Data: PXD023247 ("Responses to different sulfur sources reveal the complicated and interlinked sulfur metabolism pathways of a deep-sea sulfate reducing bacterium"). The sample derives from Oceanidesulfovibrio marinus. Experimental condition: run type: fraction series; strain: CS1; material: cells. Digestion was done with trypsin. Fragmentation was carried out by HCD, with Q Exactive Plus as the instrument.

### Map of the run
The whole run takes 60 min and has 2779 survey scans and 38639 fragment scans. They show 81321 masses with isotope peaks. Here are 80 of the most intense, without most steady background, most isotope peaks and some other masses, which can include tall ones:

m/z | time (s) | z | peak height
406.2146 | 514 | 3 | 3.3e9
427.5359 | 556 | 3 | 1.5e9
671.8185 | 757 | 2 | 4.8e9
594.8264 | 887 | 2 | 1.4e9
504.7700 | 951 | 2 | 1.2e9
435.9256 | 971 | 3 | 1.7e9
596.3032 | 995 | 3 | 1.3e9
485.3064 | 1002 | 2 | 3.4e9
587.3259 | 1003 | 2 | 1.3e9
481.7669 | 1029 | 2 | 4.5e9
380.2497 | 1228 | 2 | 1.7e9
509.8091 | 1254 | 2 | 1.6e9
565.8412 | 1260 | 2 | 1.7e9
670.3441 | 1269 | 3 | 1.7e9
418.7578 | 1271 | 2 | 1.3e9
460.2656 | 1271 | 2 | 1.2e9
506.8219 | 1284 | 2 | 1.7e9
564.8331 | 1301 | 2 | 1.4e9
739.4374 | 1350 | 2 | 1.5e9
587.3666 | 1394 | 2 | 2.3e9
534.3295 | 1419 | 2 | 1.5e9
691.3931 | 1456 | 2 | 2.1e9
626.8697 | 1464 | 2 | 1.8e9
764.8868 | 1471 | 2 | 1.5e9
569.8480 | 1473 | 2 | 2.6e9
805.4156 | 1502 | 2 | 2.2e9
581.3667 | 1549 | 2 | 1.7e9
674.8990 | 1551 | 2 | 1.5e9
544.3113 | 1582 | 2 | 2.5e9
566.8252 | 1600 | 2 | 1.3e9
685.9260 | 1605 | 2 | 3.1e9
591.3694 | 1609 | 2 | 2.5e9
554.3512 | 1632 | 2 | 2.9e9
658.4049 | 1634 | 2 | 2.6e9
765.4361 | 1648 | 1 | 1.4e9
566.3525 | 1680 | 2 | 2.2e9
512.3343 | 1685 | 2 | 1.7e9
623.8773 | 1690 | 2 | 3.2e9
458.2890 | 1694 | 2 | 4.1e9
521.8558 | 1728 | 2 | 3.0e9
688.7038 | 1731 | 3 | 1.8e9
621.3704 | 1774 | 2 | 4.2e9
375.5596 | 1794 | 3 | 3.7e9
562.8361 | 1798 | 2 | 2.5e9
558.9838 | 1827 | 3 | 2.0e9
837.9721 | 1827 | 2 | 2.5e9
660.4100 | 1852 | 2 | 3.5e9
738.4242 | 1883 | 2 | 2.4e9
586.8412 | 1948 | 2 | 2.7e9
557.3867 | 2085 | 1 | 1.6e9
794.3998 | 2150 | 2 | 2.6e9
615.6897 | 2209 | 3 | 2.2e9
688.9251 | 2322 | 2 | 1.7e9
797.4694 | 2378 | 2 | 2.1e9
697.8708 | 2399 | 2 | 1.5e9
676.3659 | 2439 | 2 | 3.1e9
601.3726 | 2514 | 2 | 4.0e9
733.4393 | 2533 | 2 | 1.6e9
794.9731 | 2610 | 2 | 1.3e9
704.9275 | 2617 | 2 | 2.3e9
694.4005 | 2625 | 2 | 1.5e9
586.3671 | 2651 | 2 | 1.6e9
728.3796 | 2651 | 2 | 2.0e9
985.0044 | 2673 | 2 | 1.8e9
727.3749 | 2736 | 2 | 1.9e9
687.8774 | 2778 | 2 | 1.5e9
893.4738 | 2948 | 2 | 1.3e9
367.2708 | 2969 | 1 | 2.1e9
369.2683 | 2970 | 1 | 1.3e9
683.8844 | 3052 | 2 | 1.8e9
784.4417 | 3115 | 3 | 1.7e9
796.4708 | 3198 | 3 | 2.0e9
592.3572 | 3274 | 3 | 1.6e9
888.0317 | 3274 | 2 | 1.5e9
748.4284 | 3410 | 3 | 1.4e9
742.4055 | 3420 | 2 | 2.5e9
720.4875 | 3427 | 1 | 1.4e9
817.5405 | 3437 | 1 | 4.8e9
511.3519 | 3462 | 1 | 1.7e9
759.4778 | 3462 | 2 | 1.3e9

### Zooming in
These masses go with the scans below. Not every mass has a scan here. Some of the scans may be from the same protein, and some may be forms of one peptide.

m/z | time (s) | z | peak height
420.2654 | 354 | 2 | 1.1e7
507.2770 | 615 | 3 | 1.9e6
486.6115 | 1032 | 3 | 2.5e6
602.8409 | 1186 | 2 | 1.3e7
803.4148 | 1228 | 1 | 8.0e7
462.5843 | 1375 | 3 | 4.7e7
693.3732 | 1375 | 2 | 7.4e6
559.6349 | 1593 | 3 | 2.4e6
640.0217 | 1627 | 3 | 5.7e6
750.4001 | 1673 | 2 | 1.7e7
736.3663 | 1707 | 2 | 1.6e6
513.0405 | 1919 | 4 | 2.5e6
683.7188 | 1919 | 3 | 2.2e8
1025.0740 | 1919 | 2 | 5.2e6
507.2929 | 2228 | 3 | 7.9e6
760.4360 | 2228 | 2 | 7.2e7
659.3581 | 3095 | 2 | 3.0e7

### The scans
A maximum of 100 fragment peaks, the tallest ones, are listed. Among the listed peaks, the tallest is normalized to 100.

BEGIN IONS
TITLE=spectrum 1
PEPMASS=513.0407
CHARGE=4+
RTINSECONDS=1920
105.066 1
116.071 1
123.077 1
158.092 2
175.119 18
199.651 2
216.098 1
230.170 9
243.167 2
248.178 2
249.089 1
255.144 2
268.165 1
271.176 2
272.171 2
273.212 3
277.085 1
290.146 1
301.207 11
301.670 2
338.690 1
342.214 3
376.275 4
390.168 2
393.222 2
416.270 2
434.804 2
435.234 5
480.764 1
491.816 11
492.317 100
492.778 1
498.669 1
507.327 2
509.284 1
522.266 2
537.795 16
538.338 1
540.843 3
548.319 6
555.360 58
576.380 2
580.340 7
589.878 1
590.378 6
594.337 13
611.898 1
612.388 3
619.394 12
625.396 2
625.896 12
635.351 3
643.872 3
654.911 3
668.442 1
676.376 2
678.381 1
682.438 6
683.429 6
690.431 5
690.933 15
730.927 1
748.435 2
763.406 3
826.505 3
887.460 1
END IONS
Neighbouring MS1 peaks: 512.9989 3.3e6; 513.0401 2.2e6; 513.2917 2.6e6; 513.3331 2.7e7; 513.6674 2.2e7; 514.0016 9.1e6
Labelled peaks: 175.12 y1 +R | 272.17 y2 +P | 435.23 y3 +Y | 548.32 y4 +I | 676.38 y5 +Q | 338.69 y5 2+ | 763.41 y6 +S | 509.28 b5 2+ | 537.80 b6 2+ +G | 594.34 b7 2+ +I | 643.87 b8 2+ +V | 158.09 y1-NH3 | 255.14 y2-NH3 | 635.35 b8-NH3 2+ | 678.38 b9-H2O 2+ | 230.17 cleaved tag
Suggested sequence: [+229.1629]-K[+229.1629]DEEGGIVSQIYPR
Posterior probability: 0.99

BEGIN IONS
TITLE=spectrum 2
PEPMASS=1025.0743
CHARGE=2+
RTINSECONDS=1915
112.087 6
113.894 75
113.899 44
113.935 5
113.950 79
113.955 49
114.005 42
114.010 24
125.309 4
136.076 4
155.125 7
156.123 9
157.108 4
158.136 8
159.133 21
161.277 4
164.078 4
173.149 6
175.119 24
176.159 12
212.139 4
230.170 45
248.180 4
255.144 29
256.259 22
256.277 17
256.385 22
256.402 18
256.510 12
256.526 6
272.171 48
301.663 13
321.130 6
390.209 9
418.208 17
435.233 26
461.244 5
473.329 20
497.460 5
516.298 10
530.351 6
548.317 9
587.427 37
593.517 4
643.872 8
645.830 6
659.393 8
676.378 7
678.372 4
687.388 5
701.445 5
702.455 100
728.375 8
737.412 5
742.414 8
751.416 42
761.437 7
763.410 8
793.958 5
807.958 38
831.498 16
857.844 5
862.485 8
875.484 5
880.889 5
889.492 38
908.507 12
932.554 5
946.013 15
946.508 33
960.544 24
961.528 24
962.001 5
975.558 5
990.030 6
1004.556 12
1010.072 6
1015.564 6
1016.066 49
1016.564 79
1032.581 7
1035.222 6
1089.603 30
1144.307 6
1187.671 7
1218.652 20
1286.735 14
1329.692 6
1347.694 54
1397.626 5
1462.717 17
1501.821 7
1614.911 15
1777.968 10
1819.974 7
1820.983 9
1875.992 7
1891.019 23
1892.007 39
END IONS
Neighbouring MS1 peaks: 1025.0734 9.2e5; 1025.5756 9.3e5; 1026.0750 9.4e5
The same neutral mass as scan 1, in a different charge state and at about the same time. The peaks in common include that scan's b8 2+, y1, y2, y3, y4, y5 and y6.
Labelled peaks: 175.12 y1 +R | 272.17 y2 +P | 435.23 y3 +Y | 548.32 y4 +I | 676.38 y5 +Q | 763.41 y6 +S | 862.49 y7 +V | 975.56 y8 +I | 1032.58 y9 +G | 1089.60 y10 +G | 1218.65 y11 +E | 1347.69 y12 +E | 1462.72 y13 +D | 587.43 b1 +[+229.1629]-K[+229.1629] | 702.46 b2 +D | 831.50 b3 +E | 960.54 b4 +E | 1187.67 b7 +GGI | 1286.74 b8 +V | 643.87 b8 2+ | 687.39 b9 2+ +S | 1501.82 b10 +Q | 751.42 b10 2+ | 1614.91 b11 +I | 807.96 b11 2+ | 1777.97 b12 +Y | 889.49 b12 2+ | 157.11 y1-H2O | 255.14 y2-NH3 | 418.21 y3-NH3 | 1015.56 y9-NH3 | 1329.69 y12-H2O | 742.41 b10-H2O 2+ | 1016.07 precursor-H2O 2+ | 1016.56 precursor-NH3 2+ | 112.09 immonium R-NH3 | 136.08 immonium Y | 230.17 cleaved tag
Suggested sequence: [+229.1629]-K[+229.1629]DEEGGIVSQIYPR
Posterior probability: 0.99

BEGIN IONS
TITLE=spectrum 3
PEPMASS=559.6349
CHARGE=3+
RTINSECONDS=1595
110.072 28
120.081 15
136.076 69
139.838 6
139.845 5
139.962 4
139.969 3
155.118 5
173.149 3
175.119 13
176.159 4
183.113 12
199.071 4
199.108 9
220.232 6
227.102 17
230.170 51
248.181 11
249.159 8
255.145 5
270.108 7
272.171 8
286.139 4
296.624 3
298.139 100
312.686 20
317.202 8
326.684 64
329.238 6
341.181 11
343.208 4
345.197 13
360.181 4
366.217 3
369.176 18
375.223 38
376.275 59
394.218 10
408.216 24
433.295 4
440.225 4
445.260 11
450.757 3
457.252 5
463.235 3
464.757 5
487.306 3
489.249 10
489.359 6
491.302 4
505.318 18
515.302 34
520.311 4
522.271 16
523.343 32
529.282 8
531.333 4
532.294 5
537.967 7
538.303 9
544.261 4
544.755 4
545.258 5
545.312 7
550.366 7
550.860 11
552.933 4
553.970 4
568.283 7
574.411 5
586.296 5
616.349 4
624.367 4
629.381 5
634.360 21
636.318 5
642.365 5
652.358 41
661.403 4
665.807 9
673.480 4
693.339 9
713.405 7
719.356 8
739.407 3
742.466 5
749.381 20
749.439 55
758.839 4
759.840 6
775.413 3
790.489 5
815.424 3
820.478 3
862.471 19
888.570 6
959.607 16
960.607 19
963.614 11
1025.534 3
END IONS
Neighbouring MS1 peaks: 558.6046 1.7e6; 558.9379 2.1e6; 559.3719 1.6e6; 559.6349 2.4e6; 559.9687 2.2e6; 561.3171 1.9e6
Labelled peaks: 376.28 y1 +K[+229.1629] | 505.32 y2 +E | 634.36 y3 +E | 749.38 y4 +D | 862.47 y5 +L | 1025.53 y6 +Y | 515.30 b3 +[+229.1629]-LGD | 652.36 b4 +H | 326.68 b4 2+ | 815.42 b5 +Y | 408.22 b5 2+ | 464.76 b6 2+ +L | 522.27 b7 2+ +D | 616.35 y3-H2O | 487.31 a3 | 624.37 a4 | 110.07 immonium H | 136.08 immonium Y | 230.17 cleaved tag
Suggested sequence: [+229.1629]-LGDHYLDEEK[+229.1629]
Posterior probability: 0.99

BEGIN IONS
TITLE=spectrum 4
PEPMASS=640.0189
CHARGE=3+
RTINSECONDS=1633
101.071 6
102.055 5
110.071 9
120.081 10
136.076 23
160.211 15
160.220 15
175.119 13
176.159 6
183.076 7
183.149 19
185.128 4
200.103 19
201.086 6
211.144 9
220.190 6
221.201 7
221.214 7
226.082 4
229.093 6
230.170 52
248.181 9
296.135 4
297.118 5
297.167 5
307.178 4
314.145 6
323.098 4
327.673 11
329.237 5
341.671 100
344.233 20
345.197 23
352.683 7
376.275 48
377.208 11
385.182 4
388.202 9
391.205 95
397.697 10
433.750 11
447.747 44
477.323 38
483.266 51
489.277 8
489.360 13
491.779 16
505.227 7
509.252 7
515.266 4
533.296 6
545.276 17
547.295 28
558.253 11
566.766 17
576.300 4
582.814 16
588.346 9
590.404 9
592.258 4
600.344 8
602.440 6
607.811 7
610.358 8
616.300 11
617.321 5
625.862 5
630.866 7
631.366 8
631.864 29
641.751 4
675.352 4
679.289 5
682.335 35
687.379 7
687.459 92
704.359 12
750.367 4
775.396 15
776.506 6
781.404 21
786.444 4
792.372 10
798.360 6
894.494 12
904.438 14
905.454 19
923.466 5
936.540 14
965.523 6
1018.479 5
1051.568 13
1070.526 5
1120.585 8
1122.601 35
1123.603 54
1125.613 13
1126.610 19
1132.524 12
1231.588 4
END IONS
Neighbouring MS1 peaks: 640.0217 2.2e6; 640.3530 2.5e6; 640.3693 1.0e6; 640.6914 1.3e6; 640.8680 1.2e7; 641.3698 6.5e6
Labelled peaks: 376.28 y1 +K[+229.1629] | 477.32 y2 +T | 590.40 y3 +I | 687.46 y4 +P | 344.23 y4 2+ | 329.24 b1 +[+229.1629]-V | 576.30 b3 +SC[+57.0215] | 704.36 b4 +Q | 775.40 b5 +A | 904.44 b6 +E | 1018.48 b7 +N | 1132.52 b8 +N | 1231.59 b9 +V | 101.07 immonium Q | 102.06 immonium E | 230.17 cleaved tag
Suggested sequence: [+229.1629]-VSC[+57.0215]QAENNVPITK[+229.1629]
Posterior probability: 0.99

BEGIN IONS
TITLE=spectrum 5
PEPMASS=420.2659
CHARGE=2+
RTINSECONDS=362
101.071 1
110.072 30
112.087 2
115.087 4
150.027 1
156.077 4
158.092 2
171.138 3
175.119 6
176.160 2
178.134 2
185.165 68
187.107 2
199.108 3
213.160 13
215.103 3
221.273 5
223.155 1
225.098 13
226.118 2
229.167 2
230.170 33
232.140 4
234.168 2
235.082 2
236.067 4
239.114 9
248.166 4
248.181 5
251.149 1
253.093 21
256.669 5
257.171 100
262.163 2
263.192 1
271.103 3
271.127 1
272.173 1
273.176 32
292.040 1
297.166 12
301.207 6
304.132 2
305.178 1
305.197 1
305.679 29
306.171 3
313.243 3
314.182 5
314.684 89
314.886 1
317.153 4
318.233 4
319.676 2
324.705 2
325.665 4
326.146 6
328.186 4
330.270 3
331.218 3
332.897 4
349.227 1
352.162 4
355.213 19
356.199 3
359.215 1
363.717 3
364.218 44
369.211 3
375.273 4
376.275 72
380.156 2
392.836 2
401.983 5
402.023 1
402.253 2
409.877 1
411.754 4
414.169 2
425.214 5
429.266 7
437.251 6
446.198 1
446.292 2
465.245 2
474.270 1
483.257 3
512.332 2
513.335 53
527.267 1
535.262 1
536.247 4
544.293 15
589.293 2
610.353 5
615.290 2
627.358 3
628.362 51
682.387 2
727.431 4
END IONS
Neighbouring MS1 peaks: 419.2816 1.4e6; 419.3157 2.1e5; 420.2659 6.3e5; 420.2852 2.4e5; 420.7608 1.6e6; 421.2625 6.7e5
Labelled peaks: none made
Suggested sequence: unknown

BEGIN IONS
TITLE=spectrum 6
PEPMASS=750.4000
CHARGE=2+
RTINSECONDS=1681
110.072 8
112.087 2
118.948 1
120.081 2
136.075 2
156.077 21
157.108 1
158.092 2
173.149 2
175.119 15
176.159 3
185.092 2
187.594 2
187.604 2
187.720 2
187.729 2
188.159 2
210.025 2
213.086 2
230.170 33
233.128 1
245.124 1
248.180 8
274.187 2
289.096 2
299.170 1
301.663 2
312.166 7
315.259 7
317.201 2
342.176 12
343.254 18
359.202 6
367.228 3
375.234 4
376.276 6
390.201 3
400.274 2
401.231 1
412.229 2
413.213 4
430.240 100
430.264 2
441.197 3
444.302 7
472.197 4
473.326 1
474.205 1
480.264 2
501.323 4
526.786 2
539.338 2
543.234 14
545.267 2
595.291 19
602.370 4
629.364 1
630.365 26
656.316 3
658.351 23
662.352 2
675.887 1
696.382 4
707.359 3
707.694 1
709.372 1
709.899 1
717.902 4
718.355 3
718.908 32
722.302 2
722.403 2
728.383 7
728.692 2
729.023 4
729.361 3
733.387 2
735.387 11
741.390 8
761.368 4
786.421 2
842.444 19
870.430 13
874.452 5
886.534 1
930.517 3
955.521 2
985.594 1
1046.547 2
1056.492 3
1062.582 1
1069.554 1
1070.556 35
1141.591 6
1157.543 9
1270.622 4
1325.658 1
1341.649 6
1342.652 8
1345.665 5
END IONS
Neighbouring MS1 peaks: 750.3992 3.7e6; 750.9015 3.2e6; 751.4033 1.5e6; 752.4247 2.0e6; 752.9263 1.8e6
Labelled peaks: 175.12 y1 +R | 359.20 y3 +PS | 430.24 y4 +A | 545.27 y5 +D | 658.35 y6 +L | 870.43 y8 +PD | 1056.49 y10 +GE | 1157.54 y11 +T | 343.25 b1 +[+229.1629]-L | 444.30 b2 +T | 501.32 b3 +G | 630.37 b4 +E | 842.44 b6 +PD | 955.52 b7 +L | 1070.56 b8 +D | 1141.59 b9 +A | 157.11 y1-H2O | 158.09 y1-NH3 | 245.12 y2-NH3 | 342.18 y3-NH3 | 412.23 y4-H2O | 413.21 y4-NH3 | 315.26 a1 | 473.33 a3 | 602.37 a4 | 741.39 precursor-H2O 2+ | 185.09 PS internal | 213.09 PD internal | 441.20 PDLD internal | 112.09 immonium R-NH3 | 230.17 cleaved tag
Suggested sequence: [+229.1629]-LTGEPDLDAPSR
Posterior probability: 0.99

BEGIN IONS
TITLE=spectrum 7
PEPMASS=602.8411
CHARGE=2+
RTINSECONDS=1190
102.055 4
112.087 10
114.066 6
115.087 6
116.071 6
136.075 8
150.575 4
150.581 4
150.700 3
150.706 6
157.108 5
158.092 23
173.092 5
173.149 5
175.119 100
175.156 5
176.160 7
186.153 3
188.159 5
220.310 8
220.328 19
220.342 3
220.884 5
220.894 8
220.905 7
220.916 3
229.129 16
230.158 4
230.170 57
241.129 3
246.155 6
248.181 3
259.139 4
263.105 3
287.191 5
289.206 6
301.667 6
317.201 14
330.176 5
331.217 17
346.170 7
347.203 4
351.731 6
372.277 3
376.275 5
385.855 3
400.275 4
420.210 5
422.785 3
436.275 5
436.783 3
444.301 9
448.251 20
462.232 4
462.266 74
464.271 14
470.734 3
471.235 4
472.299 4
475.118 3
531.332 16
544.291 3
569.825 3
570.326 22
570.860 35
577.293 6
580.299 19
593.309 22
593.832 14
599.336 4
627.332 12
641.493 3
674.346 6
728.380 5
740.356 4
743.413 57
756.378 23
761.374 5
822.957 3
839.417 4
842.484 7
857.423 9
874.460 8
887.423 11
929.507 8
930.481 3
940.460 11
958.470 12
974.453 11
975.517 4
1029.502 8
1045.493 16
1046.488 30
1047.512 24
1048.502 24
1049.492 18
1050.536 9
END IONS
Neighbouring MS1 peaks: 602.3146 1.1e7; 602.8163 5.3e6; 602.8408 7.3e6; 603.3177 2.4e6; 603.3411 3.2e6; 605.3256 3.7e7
Labelled peaks: 175.12 y1 +R | 462.27 y4 +VST | 577.29 y5 +D | 674.35 y6 +P | 761.37 y7 +S | 874.46 y8 +L | 331.22 b1 +[+229.1629]-T | 444.30 b2 +L | 531.33 b3 +S | 743.41 b5 +PD | 842.48 b6 +V | 929.51 b7 +S | 157.11 y1-H2O | 158.09 y1-NH3 | 259.14 y2-NH3 | 346.17 y3-NH3 | 593.83 precursor-H2O 2+ | 112.09 immonium R-NH3 | 230.17 cleaved tag
Suggested sequence: [+229.1629]-TLSPDVSTR
Posterior probability: 0.99

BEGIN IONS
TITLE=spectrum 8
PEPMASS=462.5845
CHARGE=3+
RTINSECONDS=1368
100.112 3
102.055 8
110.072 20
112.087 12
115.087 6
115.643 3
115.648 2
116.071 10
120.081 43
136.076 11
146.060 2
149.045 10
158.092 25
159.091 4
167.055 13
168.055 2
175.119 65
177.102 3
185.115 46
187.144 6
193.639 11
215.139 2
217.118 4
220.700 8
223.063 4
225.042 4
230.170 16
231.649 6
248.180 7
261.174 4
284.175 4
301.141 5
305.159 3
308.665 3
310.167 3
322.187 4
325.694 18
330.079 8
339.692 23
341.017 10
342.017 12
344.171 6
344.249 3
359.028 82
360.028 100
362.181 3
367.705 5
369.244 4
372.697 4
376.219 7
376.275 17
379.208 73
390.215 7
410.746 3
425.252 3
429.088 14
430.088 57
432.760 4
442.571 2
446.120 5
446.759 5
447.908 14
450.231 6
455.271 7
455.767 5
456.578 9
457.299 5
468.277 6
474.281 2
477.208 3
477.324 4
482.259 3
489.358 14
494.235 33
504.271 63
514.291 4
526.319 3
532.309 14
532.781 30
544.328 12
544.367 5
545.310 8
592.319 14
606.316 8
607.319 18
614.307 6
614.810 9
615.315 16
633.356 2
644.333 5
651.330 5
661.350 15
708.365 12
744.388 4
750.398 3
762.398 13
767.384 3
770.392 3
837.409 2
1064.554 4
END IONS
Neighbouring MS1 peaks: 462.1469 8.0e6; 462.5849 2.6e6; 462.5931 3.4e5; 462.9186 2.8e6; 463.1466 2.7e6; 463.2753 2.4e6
Labelled peaks: 175.12 y1 +R | 322.19 y2 +F | 379.21 y3 +G | 494.24 y4 +D | 607.32 y5 +L | 708.37 y6 +T | 837.41 y7 +E | 193.64 b1 2+ +[+229.1629]-R | 339.69 b3 2+ +YE | 390.22 b4 2+ +T | 446.76 b5 2+ +L | 504.27 b6 2+ +D | 1064.55 b7 +G | 532.78 b7 2+ | 606.32 b8 2+ +F | 158.09 y1-NH3 | 305.16 y2-NH3 | 362.18 y3-NH3 | 477.21 y4-NH3 | 532.31 b2-NH3 | 661.35 b3-NH3 | 762.40 b4-NH3 | 456.58 precursor-H2O 3+ | 102.06 immonium E | 112.09 immonium R-NH3 | 120.08 immonium F | 136.08 immonium Y | 230.17 cleaved tag
Suggested sequence: [+229.1629]-RYETLDGFR
Posterior probability: 0.99

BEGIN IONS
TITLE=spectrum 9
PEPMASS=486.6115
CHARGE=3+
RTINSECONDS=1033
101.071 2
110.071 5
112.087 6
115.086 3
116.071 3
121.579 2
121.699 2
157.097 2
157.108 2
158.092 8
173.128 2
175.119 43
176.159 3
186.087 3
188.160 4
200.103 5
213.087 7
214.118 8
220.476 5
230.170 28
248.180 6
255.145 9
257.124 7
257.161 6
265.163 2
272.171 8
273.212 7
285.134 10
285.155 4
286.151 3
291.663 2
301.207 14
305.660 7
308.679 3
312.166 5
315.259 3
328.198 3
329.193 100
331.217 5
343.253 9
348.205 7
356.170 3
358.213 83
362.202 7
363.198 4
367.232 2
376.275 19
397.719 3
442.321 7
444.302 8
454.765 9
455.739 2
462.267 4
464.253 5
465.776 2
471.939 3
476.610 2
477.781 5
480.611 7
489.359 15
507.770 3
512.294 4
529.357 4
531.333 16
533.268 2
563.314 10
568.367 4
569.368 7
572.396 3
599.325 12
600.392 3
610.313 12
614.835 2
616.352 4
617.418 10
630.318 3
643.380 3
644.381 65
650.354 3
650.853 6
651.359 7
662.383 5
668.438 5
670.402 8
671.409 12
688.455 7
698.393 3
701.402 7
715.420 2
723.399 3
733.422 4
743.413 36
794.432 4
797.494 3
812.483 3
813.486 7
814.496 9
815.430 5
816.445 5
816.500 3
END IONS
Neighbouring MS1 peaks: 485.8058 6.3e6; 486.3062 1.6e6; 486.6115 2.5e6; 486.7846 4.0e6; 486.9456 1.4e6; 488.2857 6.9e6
Relative to scan 7, this peptide measures about 253.15 Da heavier. Recurring here: that scan's b1, b2, b3, b5 and y1. Moved by the same mass: that scan's y4 to 715.42 (y6 here).
Labelled peaks: 175.12 y1 +R | 272.17 y2 +P | 265.16 y4 2+ +TR | 616.35 y5 +S | 308.68 y5 2+ | 715.42 y6 +V | 358.21 y6 2+ | 464.25 y8 2+ +PD | 507.77 y9 2+ +S | 331.22 b1 +[+229.1629]-T | 444.30 b2 +L | 531.33 b3 +S | 743.41 b5 +PD | 157.11 y1-H2O | 158.09 y1-NH3 | 255.15 y2-NH3 | 512.29 y4-NH3 | 599.33 y5-NH3 | 698.39 y6-NH3 | 455.74 y8-NH3 2+ | 480.61 precursor-H2O 3+ | 112.09 immonium R-NH3 | 230.17 cleaved tag
Suggested sequence: [+229.1629]-TLSPDVSTRPR
Posterior probability: 0.90

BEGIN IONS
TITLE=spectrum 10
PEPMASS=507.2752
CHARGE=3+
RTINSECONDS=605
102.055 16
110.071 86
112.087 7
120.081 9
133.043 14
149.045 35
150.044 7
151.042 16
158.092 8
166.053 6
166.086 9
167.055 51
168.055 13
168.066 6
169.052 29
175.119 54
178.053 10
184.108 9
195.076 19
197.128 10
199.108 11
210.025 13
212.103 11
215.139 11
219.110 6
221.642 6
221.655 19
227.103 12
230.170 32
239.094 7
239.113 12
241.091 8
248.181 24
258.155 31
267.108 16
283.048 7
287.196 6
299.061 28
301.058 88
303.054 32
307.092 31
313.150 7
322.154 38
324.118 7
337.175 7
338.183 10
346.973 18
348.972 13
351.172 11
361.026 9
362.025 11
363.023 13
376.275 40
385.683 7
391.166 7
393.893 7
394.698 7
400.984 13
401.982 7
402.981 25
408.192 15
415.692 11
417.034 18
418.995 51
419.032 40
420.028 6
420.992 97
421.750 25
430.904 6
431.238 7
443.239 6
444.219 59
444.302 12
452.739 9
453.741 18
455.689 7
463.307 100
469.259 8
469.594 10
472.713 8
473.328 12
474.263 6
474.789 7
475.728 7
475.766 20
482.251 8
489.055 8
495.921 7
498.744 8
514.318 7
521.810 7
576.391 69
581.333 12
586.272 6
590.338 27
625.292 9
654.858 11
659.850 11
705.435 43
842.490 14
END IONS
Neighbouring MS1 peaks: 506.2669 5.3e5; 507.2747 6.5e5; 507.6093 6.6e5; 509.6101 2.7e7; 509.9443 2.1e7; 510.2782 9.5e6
Labelled peaks: 376.28 y1 +K[+229.1629] | 463.31 y2 +S | 576.39 y3 +L | 705.44 y4 +E | 842.49 y5 +H | 421.75 y5 2+ | 521.81 y7 2+ +TV | 590.34 y8 2+ +H | 393.89 y8 3+ | 654.86 y9 2+ +E | 469.26 y10 3+ +P | 212.10 b2 +NP | 408.19 b7 2+ | 472.71 b8 2+ +E | 581.33 y8-H2O 2+ | 195.08 b2-NH3 | 324.12 b3-NH3 | 184.11 a2 | 313.15 a3 | 338.18 HTV internal | 102.06 immonium E | 110.07 immonium H | 230.17 cleaved tag | 469.59 y10 3+ isotope
Suggested sequence: NPEHTVHELSK[+229.1629]
Posterior probability: 0.99

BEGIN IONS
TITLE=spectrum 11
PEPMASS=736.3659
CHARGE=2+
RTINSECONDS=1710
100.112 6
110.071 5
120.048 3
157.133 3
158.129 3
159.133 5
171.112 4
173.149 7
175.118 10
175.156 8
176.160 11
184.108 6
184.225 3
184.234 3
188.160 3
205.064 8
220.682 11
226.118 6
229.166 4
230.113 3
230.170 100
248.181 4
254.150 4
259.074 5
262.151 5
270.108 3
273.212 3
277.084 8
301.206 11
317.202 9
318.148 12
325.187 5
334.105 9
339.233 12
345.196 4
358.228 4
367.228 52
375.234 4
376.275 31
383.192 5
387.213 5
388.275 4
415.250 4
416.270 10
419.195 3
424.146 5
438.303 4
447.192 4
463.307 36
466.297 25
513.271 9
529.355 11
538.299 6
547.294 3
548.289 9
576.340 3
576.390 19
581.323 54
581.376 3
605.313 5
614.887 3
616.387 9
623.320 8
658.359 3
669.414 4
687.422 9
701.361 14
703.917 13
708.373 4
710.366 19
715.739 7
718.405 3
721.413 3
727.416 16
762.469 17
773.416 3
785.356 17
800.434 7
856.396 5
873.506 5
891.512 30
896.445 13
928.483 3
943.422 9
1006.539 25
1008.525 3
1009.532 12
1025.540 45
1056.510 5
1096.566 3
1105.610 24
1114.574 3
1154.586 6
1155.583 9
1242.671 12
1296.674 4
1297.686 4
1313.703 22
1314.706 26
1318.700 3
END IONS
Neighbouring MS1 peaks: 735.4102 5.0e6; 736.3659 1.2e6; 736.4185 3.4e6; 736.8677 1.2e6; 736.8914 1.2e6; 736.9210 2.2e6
Labelled peaks: 175.12 y1 +R | 262.15 y2 +S | 375.23 y3 +L | 538.30 y4 +Y | 701.36 y5 +Y | 800.43 y6 +V | 928.48 y7 +Q | 1025.54 y8 +P | 513.27 y8 2+ | 1154.59 y9 +E | 171.11 b2 +LG | 318.15 b3 +M[+15.9949] | 447.19 b4 +E | 1008.53 y8-NH3 | 254.15 b3-CH4SO | 383.19 b4-CH4SO | 419.20 a4 | 1155.58 y9 isotope
Suggested sequence: LGM[+15.9949]EPQVYYLSR
Posterior probability: 0.90

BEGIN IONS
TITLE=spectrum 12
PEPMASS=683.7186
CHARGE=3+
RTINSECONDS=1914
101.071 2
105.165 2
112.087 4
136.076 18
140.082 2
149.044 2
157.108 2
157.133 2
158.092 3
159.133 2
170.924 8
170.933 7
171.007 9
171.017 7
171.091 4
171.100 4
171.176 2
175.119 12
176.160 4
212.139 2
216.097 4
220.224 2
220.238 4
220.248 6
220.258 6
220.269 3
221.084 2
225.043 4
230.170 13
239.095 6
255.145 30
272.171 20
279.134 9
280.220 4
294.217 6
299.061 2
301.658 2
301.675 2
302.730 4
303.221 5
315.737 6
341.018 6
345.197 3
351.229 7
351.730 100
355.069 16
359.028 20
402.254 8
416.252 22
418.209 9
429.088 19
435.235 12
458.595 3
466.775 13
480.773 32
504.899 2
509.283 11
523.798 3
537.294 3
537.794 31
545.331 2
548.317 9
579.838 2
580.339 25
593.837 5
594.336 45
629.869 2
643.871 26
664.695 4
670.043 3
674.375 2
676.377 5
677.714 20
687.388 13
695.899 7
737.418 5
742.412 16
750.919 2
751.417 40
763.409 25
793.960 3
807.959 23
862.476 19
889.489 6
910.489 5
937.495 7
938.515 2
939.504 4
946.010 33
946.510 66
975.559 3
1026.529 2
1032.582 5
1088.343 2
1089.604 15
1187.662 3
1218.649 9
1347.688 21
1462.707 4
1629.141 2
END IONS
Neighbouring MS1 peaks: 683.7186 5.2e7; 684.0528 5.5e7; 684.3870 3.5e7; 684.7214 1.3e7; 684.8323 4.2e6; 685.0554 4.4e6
Same neutral mass as scan 2, in a different charge state and at about the same time. The peaks in common include that scan's y6, y7, y8, y9, y10, y11, y12 and y13.
Labelled peaks: 175.12 y1 +R | 272.17 y2 +P | 435.24 y3 +Y | 548.32 y4 +I | 676.38 y5 +Q | 763.41 y6 +S | 862.48 y7 +V | 975.56 y8 +I | 1032.58 y9 +G | 1089.60 y10 +G | 1218.65 y11 +E | 1347.69 y12 +E | 1462.71 y13 +D | 294.22 b1 2+ +[+229.1629]-K[+229.1629] | 351.73 b2 2+ +D | 416.25 b3 2+ +E | 480.77 b4 2+ +E | 509.28 b5 2+ +G | 537.79 b6 2+ +G | 1187.66 b7 +I | 594.34 b7 2+ | 643.87 b8 2+ +V | 687.39 b9 2+ +S | 751.42 b10 2+ +Q | 807.96 b11 2+ +I | 889.49 b12 2+ +Y | 157.11 y1-H2O | 158.09 y1-NH3 | 255.15 y2-NH3 | 418.21 y3-NH3 | 742.41 b10-H2O 2+ | 677.71 precursor-H2O 3+ | 216.10 SQ internal | 101.07 immonium Q | 112.09 immonium R-NH3 | 136.08 immonium Y | 230.17 cleaved tag
Suggested sequence: [+229.1629]-K[+229.1629]DEEGGIVSQIYPR
Posterior probability: 0.99

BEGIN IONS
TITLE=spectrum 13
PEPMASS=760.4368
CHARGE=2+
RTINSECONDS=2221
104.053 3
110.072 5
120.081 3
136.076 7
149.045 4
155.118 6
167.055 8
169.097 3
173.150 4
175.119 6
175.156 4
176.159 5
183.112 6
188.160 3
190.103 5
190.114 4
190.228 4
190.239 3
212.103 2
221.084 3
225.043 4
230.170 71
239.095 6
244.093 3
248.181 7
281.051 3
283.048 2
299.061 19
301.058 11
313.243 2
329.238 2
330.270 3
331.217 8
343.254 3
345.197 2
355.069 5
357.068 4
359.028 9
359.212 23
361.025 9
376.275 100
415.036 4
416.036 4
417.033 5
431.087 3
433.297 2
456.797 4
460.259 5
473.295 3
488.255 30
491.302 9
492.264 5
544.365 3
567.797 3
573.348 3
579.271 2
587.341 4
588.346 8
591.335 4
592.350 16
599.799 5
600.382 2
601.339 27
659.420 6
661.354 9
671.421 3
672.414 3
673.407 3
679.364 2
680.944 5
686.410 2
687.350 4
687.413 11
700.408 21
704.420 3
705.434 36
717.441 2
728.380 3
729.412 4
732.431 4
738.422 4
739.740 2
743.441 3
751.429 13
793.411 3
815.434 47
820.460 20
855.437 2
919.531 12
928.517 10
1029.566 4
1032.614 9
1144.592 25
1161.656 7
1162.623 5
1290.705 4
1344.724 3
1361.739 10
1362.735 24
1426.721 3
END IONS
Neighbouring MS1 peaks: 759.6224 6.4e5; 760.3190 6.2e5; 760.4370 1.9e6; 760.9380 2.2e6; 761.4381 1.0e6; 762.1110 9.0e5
Labelled peaks: 376.28 y1 +K[+229.1629] | 491.30 y2 +D | 592.35 y3 +T | 705.43 y4 +I | 820.46 y5 +D | 919.53 y6 +V | 1032.61 y7 +L | 1161.66 y8 +E | 359.21 b1 +[+229.1629]-E | 488.26 b2 +E | 601.34 b3 +L | 700.41 b4 +V | 815.43 b5 +D | 928.52 b6 +I | 1029.57 b7 +T | 1144.59 b8 +D | 473.30 y2-H2O | 331.22 a1 | 460.26 a2 | 573.35 a3 | 672.41 a4 | 751.43 precursor-H2O 2+ | 230.17 cleaved tag
Suggested sequence: [+229.1629]-EELVDITDK[+229.1629]
Posterior probability: 0.99

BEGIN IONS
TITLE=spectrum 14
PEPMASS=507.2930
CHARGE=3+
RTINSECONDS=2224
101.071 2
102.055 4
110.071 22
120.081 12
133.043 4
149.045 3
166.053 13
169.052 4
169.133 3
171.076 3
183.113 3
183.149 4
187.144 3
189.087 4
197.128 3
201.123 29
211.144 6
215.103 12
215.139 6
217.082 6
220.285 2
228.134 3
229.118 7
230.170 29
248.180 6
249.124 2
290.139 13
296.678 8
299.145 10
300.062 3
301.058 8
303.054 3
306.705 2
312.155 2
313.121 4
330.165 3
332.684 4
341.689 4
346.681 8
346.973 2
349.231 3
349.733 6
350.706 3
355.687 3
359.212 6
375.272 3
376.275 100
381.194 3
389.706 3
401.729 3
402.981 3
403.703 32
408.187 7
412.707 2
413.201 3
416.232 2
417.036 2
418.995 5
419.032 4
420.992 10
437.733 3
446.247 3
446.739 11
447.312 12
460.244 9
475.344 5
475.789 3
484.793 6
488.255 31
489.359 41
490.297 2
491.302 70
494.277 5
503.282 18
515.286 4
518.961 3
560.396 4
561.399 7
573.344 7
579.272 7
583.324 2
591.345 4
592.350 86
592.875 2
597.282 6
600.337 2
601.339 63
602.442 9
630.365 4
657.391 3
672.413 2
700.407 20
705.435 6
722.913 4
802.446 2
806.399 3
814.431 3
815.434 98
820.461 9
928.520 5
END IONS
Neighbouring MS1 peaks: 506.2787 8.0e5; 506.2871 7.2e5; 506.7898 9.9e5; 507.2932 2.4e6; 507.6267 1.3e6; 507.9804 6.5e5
Same neutral mass as scan 13, in a different charge state and at about the same time. Recurring here: that scan's b4, b5, b6, y1, y2, y3, y4 and y5.
Labelled peaks: 376.28 y1 +K[+229.1629] | 491.30 y2 +D | 592.35 y3 +T | 296.68 y3 2+ | 705.44 y4 +I | 820.46 y5 +D | 359.21 b1 +[+229.1629]-E | 488.26 b2 +E | 601.34 b3 +L | 700.41 b4 +V | 815.43 b5 +D | 928.52 b6 +I | 802.45 y5-H2O | 401.73 y5-H2O 2+ | 583.32 b3-H2O | 573.34 a3 | 672.41 a4 | 187.14 IT-CO internal | 189.09 TD-CO internal | 197.13 IT-H2O internal | 201.12 DI-CO internal | 215.10 VD internal | 215.14 IT internal | 217.08 TD internal | 229.12 DI internal | 312.16 DIT-H2O internal | 330.17 DIT internal | 102.06 immonium E | 230.17 cleaved tag
Suggested sequence: [+229.1629]-EELVDITDK[+229.1629]
Posterior probability: 0.99

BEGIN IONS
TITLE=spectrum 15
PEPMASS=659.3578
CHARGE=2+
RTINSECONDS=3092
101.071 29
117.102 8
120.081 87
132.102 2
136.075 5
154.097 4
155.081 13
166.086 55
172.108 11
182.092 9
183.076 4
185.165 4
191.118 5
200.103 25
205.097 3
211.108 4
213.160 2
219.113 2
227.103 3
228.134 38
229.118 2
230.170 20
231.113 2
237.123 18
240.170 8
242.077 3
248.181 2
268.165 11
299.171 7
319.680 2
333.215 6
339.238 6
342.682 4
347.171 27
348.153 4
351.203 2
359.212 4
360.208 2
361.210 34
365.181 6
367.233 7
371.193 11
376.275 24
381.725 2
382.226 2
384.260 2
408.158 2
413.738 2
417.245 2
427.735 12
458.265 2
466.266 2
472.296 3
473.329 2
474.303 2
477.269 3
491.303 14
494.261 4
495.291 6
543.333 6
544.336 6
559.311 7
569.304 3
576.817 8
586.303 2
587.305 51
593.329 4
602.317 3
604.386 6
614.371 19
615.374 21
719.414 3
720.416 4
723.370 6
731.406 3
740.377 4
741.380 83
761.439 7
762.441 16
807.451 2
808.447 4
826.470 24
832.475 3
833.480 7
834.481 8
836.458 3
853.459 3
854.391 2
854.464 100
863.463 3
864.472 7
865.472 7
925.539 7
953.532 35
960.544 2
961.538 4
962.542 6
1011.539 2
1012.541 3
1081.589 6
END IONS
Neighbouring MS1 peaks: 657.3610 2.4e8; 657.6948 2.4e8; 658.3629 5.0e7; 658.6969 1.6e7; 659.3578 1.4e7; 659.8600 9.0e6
Labelled peaks: 166.09 y1 +F | 237.12 y2 +A | 365.18 y3 +Q | 731.41 y7 | 361.21 b1 +[+229.1629]-M | 458.27 b2 +P | 587.31 b3 +E | 741.38 b5 +PG | 854.46 b6 +L | 953.53 b7 +V | 1081.59 b8 +Q | 219.11 y2-H2O | 347.17 y3-H2O | 348.15 y3-NH3 | 723.37 b5-H2O | 836.46 b6-H2O | 333.22 a1 | 559.31 a3 | 826.47 a6 | 925.54 a7 | 155.08 PG internal | 172.11 QA-CO internal | 185.17 LV-CO internal | 200.10 QA internal | 213.16 LV internal | 227.10 PE internal | 228.13 VQ internal | 268.17 PGL internal | 299.17 VQA internal | 367.23 PGLV internal | 494.26 PEPGL internal | 495.29 PGLVQ internal | 593.33 PEPGLV internal | 101.07 immonium Q | 120.08 immonium F | 230.17 cleaved tag
Suggested sequence: [+229.1629]-MPEPGLVQAF
Posterior probability: 0.99

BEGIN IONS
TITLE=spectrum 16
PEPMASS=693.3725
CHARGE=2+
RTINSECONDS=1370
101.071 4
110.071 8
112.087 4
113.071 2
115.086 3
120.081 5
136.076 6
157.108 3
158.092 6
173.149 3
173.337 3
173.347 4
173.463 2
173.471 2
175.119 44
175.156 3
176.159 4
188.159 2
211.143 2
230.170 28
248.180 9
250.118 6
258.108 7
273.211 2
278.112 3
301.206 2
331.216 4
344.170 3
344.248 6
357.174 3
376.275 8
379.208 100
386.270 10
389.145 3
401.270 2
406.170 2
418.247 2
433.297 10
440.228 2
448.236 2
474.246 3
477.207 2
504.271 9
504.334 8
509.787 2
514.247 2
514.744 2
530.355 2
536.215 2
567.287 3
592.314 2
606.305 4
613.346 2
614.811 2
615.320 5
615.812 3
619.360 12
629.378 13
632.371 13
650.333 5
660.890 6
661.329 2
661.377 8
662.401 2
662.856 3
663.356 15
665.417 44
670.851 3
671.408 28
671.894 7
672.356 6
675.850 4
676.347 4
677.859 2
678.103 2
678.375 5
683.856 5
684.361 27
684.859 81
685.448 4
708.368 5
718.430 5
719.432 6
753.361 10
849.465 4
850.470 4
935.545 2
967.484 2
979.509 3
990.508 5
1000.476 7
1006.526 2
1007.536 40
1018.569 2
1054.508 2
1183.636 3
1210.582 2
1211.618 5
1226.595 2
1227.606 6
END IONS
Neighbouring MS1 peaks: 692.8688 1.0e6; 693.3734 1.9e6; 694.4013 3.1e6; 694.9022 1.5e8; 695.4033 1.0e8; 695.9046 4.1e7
The same neutral mass as scan 8, in a different charge state and at about the same time. The peaks in common include that scan's b6 2+, y1, y3 and y6.
Labelled peaks: 175.12 y1 +R | 379.21 y3 +GF | 708.37 y6 +TLD | 1000.48 y8 +YE | 386.27 b1 +[+229.1629]-R | 678.38 b3 +YE | 1007.54 b6 +TLD | 504.27 b6 2+ | 1211.62 b8 +GF | 157.11 y1-H2O | 158.09 y1-NH3 | 477.21 y4-NH3 | 990.51 b6-NH3 | 1183.64 a8 | 684.36 precursor-H2O 2+ | 684.86 precursor-NH3 2+ | 112.09 immonium R-NH3 | 120.08 immonium F | 136.08 immonium Y | 230.17 cleaved tag
Suggested sequence: [+229.1629]-RYETLDGFR
Posterior probability: 0.65
Probable co-eluting peptide: [+229.1629]-TSYGDLGTSVR [z=2] - 418.25 b2 | 632.37 y6 | 753.36 b5 | 967.48 y9 | 1054.51 y10

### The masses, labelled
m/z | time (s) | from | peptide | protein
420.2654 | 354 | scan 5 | unknown | -
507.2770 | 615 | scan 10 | NPEHTVHELSK[+229.1629] | 4Fe-4S dicluster domain-containing protein (A0ABX6NH36)
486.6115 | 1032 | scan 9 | [+229.1629]-TLSPDVSTRPR | 4Fe-4S dicluster domain-containing protein (A0ABX6NH36)
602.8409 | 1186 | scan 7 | [+229.1629]-TLSPDVSTR | 4Fe-4S dicluster domain-containing protein (A0ABX6NH36)
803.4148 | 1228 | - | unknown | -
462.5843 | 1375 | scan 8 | [+229.1629]-RYETLDGFR | Outer membrane lipoprotein carrier protein LolA (A0ABX6NCY0)
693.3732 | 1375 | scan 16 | [+229.1629]-RYETLDGFR (uncertain) | Outer membrane lipoprotein carrier protein LolA (A0ABX6NCY0), if the peptide is right
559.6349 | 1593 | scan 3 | [+229.1629]-LGDHYLDEEK[+229.1629] | 4Fe-4S dicluster domain-containing protein (A0ABX6NH36)
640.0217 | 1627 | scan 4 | [+229.1629]-VSC[+57.0215]QAENNVPITK[+229.1629] | 4Fe-4S dicluster domain-containing protein (A0ABX6NH36)
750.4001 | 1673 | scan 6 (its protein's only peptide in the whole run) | [+229.1629]-LTGEPDLDAPSR | histidine kinase (A0ABX6NNA0) (rests on one peptide)
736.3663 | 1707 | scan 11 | LGM[+15.9949]EPQVYYLSR | 4Fe-4S dicluster domain-containing protein (A0ABX6NH36)
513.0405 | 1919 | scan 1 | [+229.1629]-K[+229.1629]DEEGGIVSQIYPR | 4Fe-4S dicluster domain-containing protein (A0ABX6NH36)
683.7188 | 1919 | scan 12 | [+229.1629]-K[+229.1629]DEEGGIVSQIYPR | 4Fe-4S dicluster domain-containing protein (A0ABX6NH36)
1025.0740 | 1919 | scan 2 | [+229.1629]-K[+229.1629]DEEGGIVSQIYPR | 4Fe-4S dicluster domain-containing protein (A0ABX6NH36)
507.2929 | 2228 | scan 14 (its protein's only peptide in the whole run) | [+229.1629]-EELVDITDK[+229.1629] | YjbQ family protein (A0A6P1ZEQ6) (rests on one peptide)
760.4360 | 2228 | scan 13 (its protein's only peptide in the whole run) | [+229.1629]-EELVDITDK[+229.1629] | YjbQ family protein (A0A6P1ZEQ6) (rests on one peptide)
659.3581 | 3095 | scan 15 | [+229.1629]-MPEPGLVQAF | Outer membrane lipoprotein carrier protein LolA (A0ABX6NCY0)

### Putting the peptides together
- Scans 1, 2, 3, 4, 7, 9, 10, 11 and 12: 7 peptides of 4Fe-4S dicluster domain-containing protein (E8L03_08250, A0ABX6NH36). These scans cover residues 28-40, 94-107, 139-149, 204-214, 225-236 and 243-252 of its 265 residues.
- Scans 8 and 15: 2 peptides of Outer membrane lipoprotein carrier protein LolA (E8L03_03775, A0ABX6NCY0). These scans cover residues 46-54 and 163-172 of its 243 residues. Scan 16 may belong here too.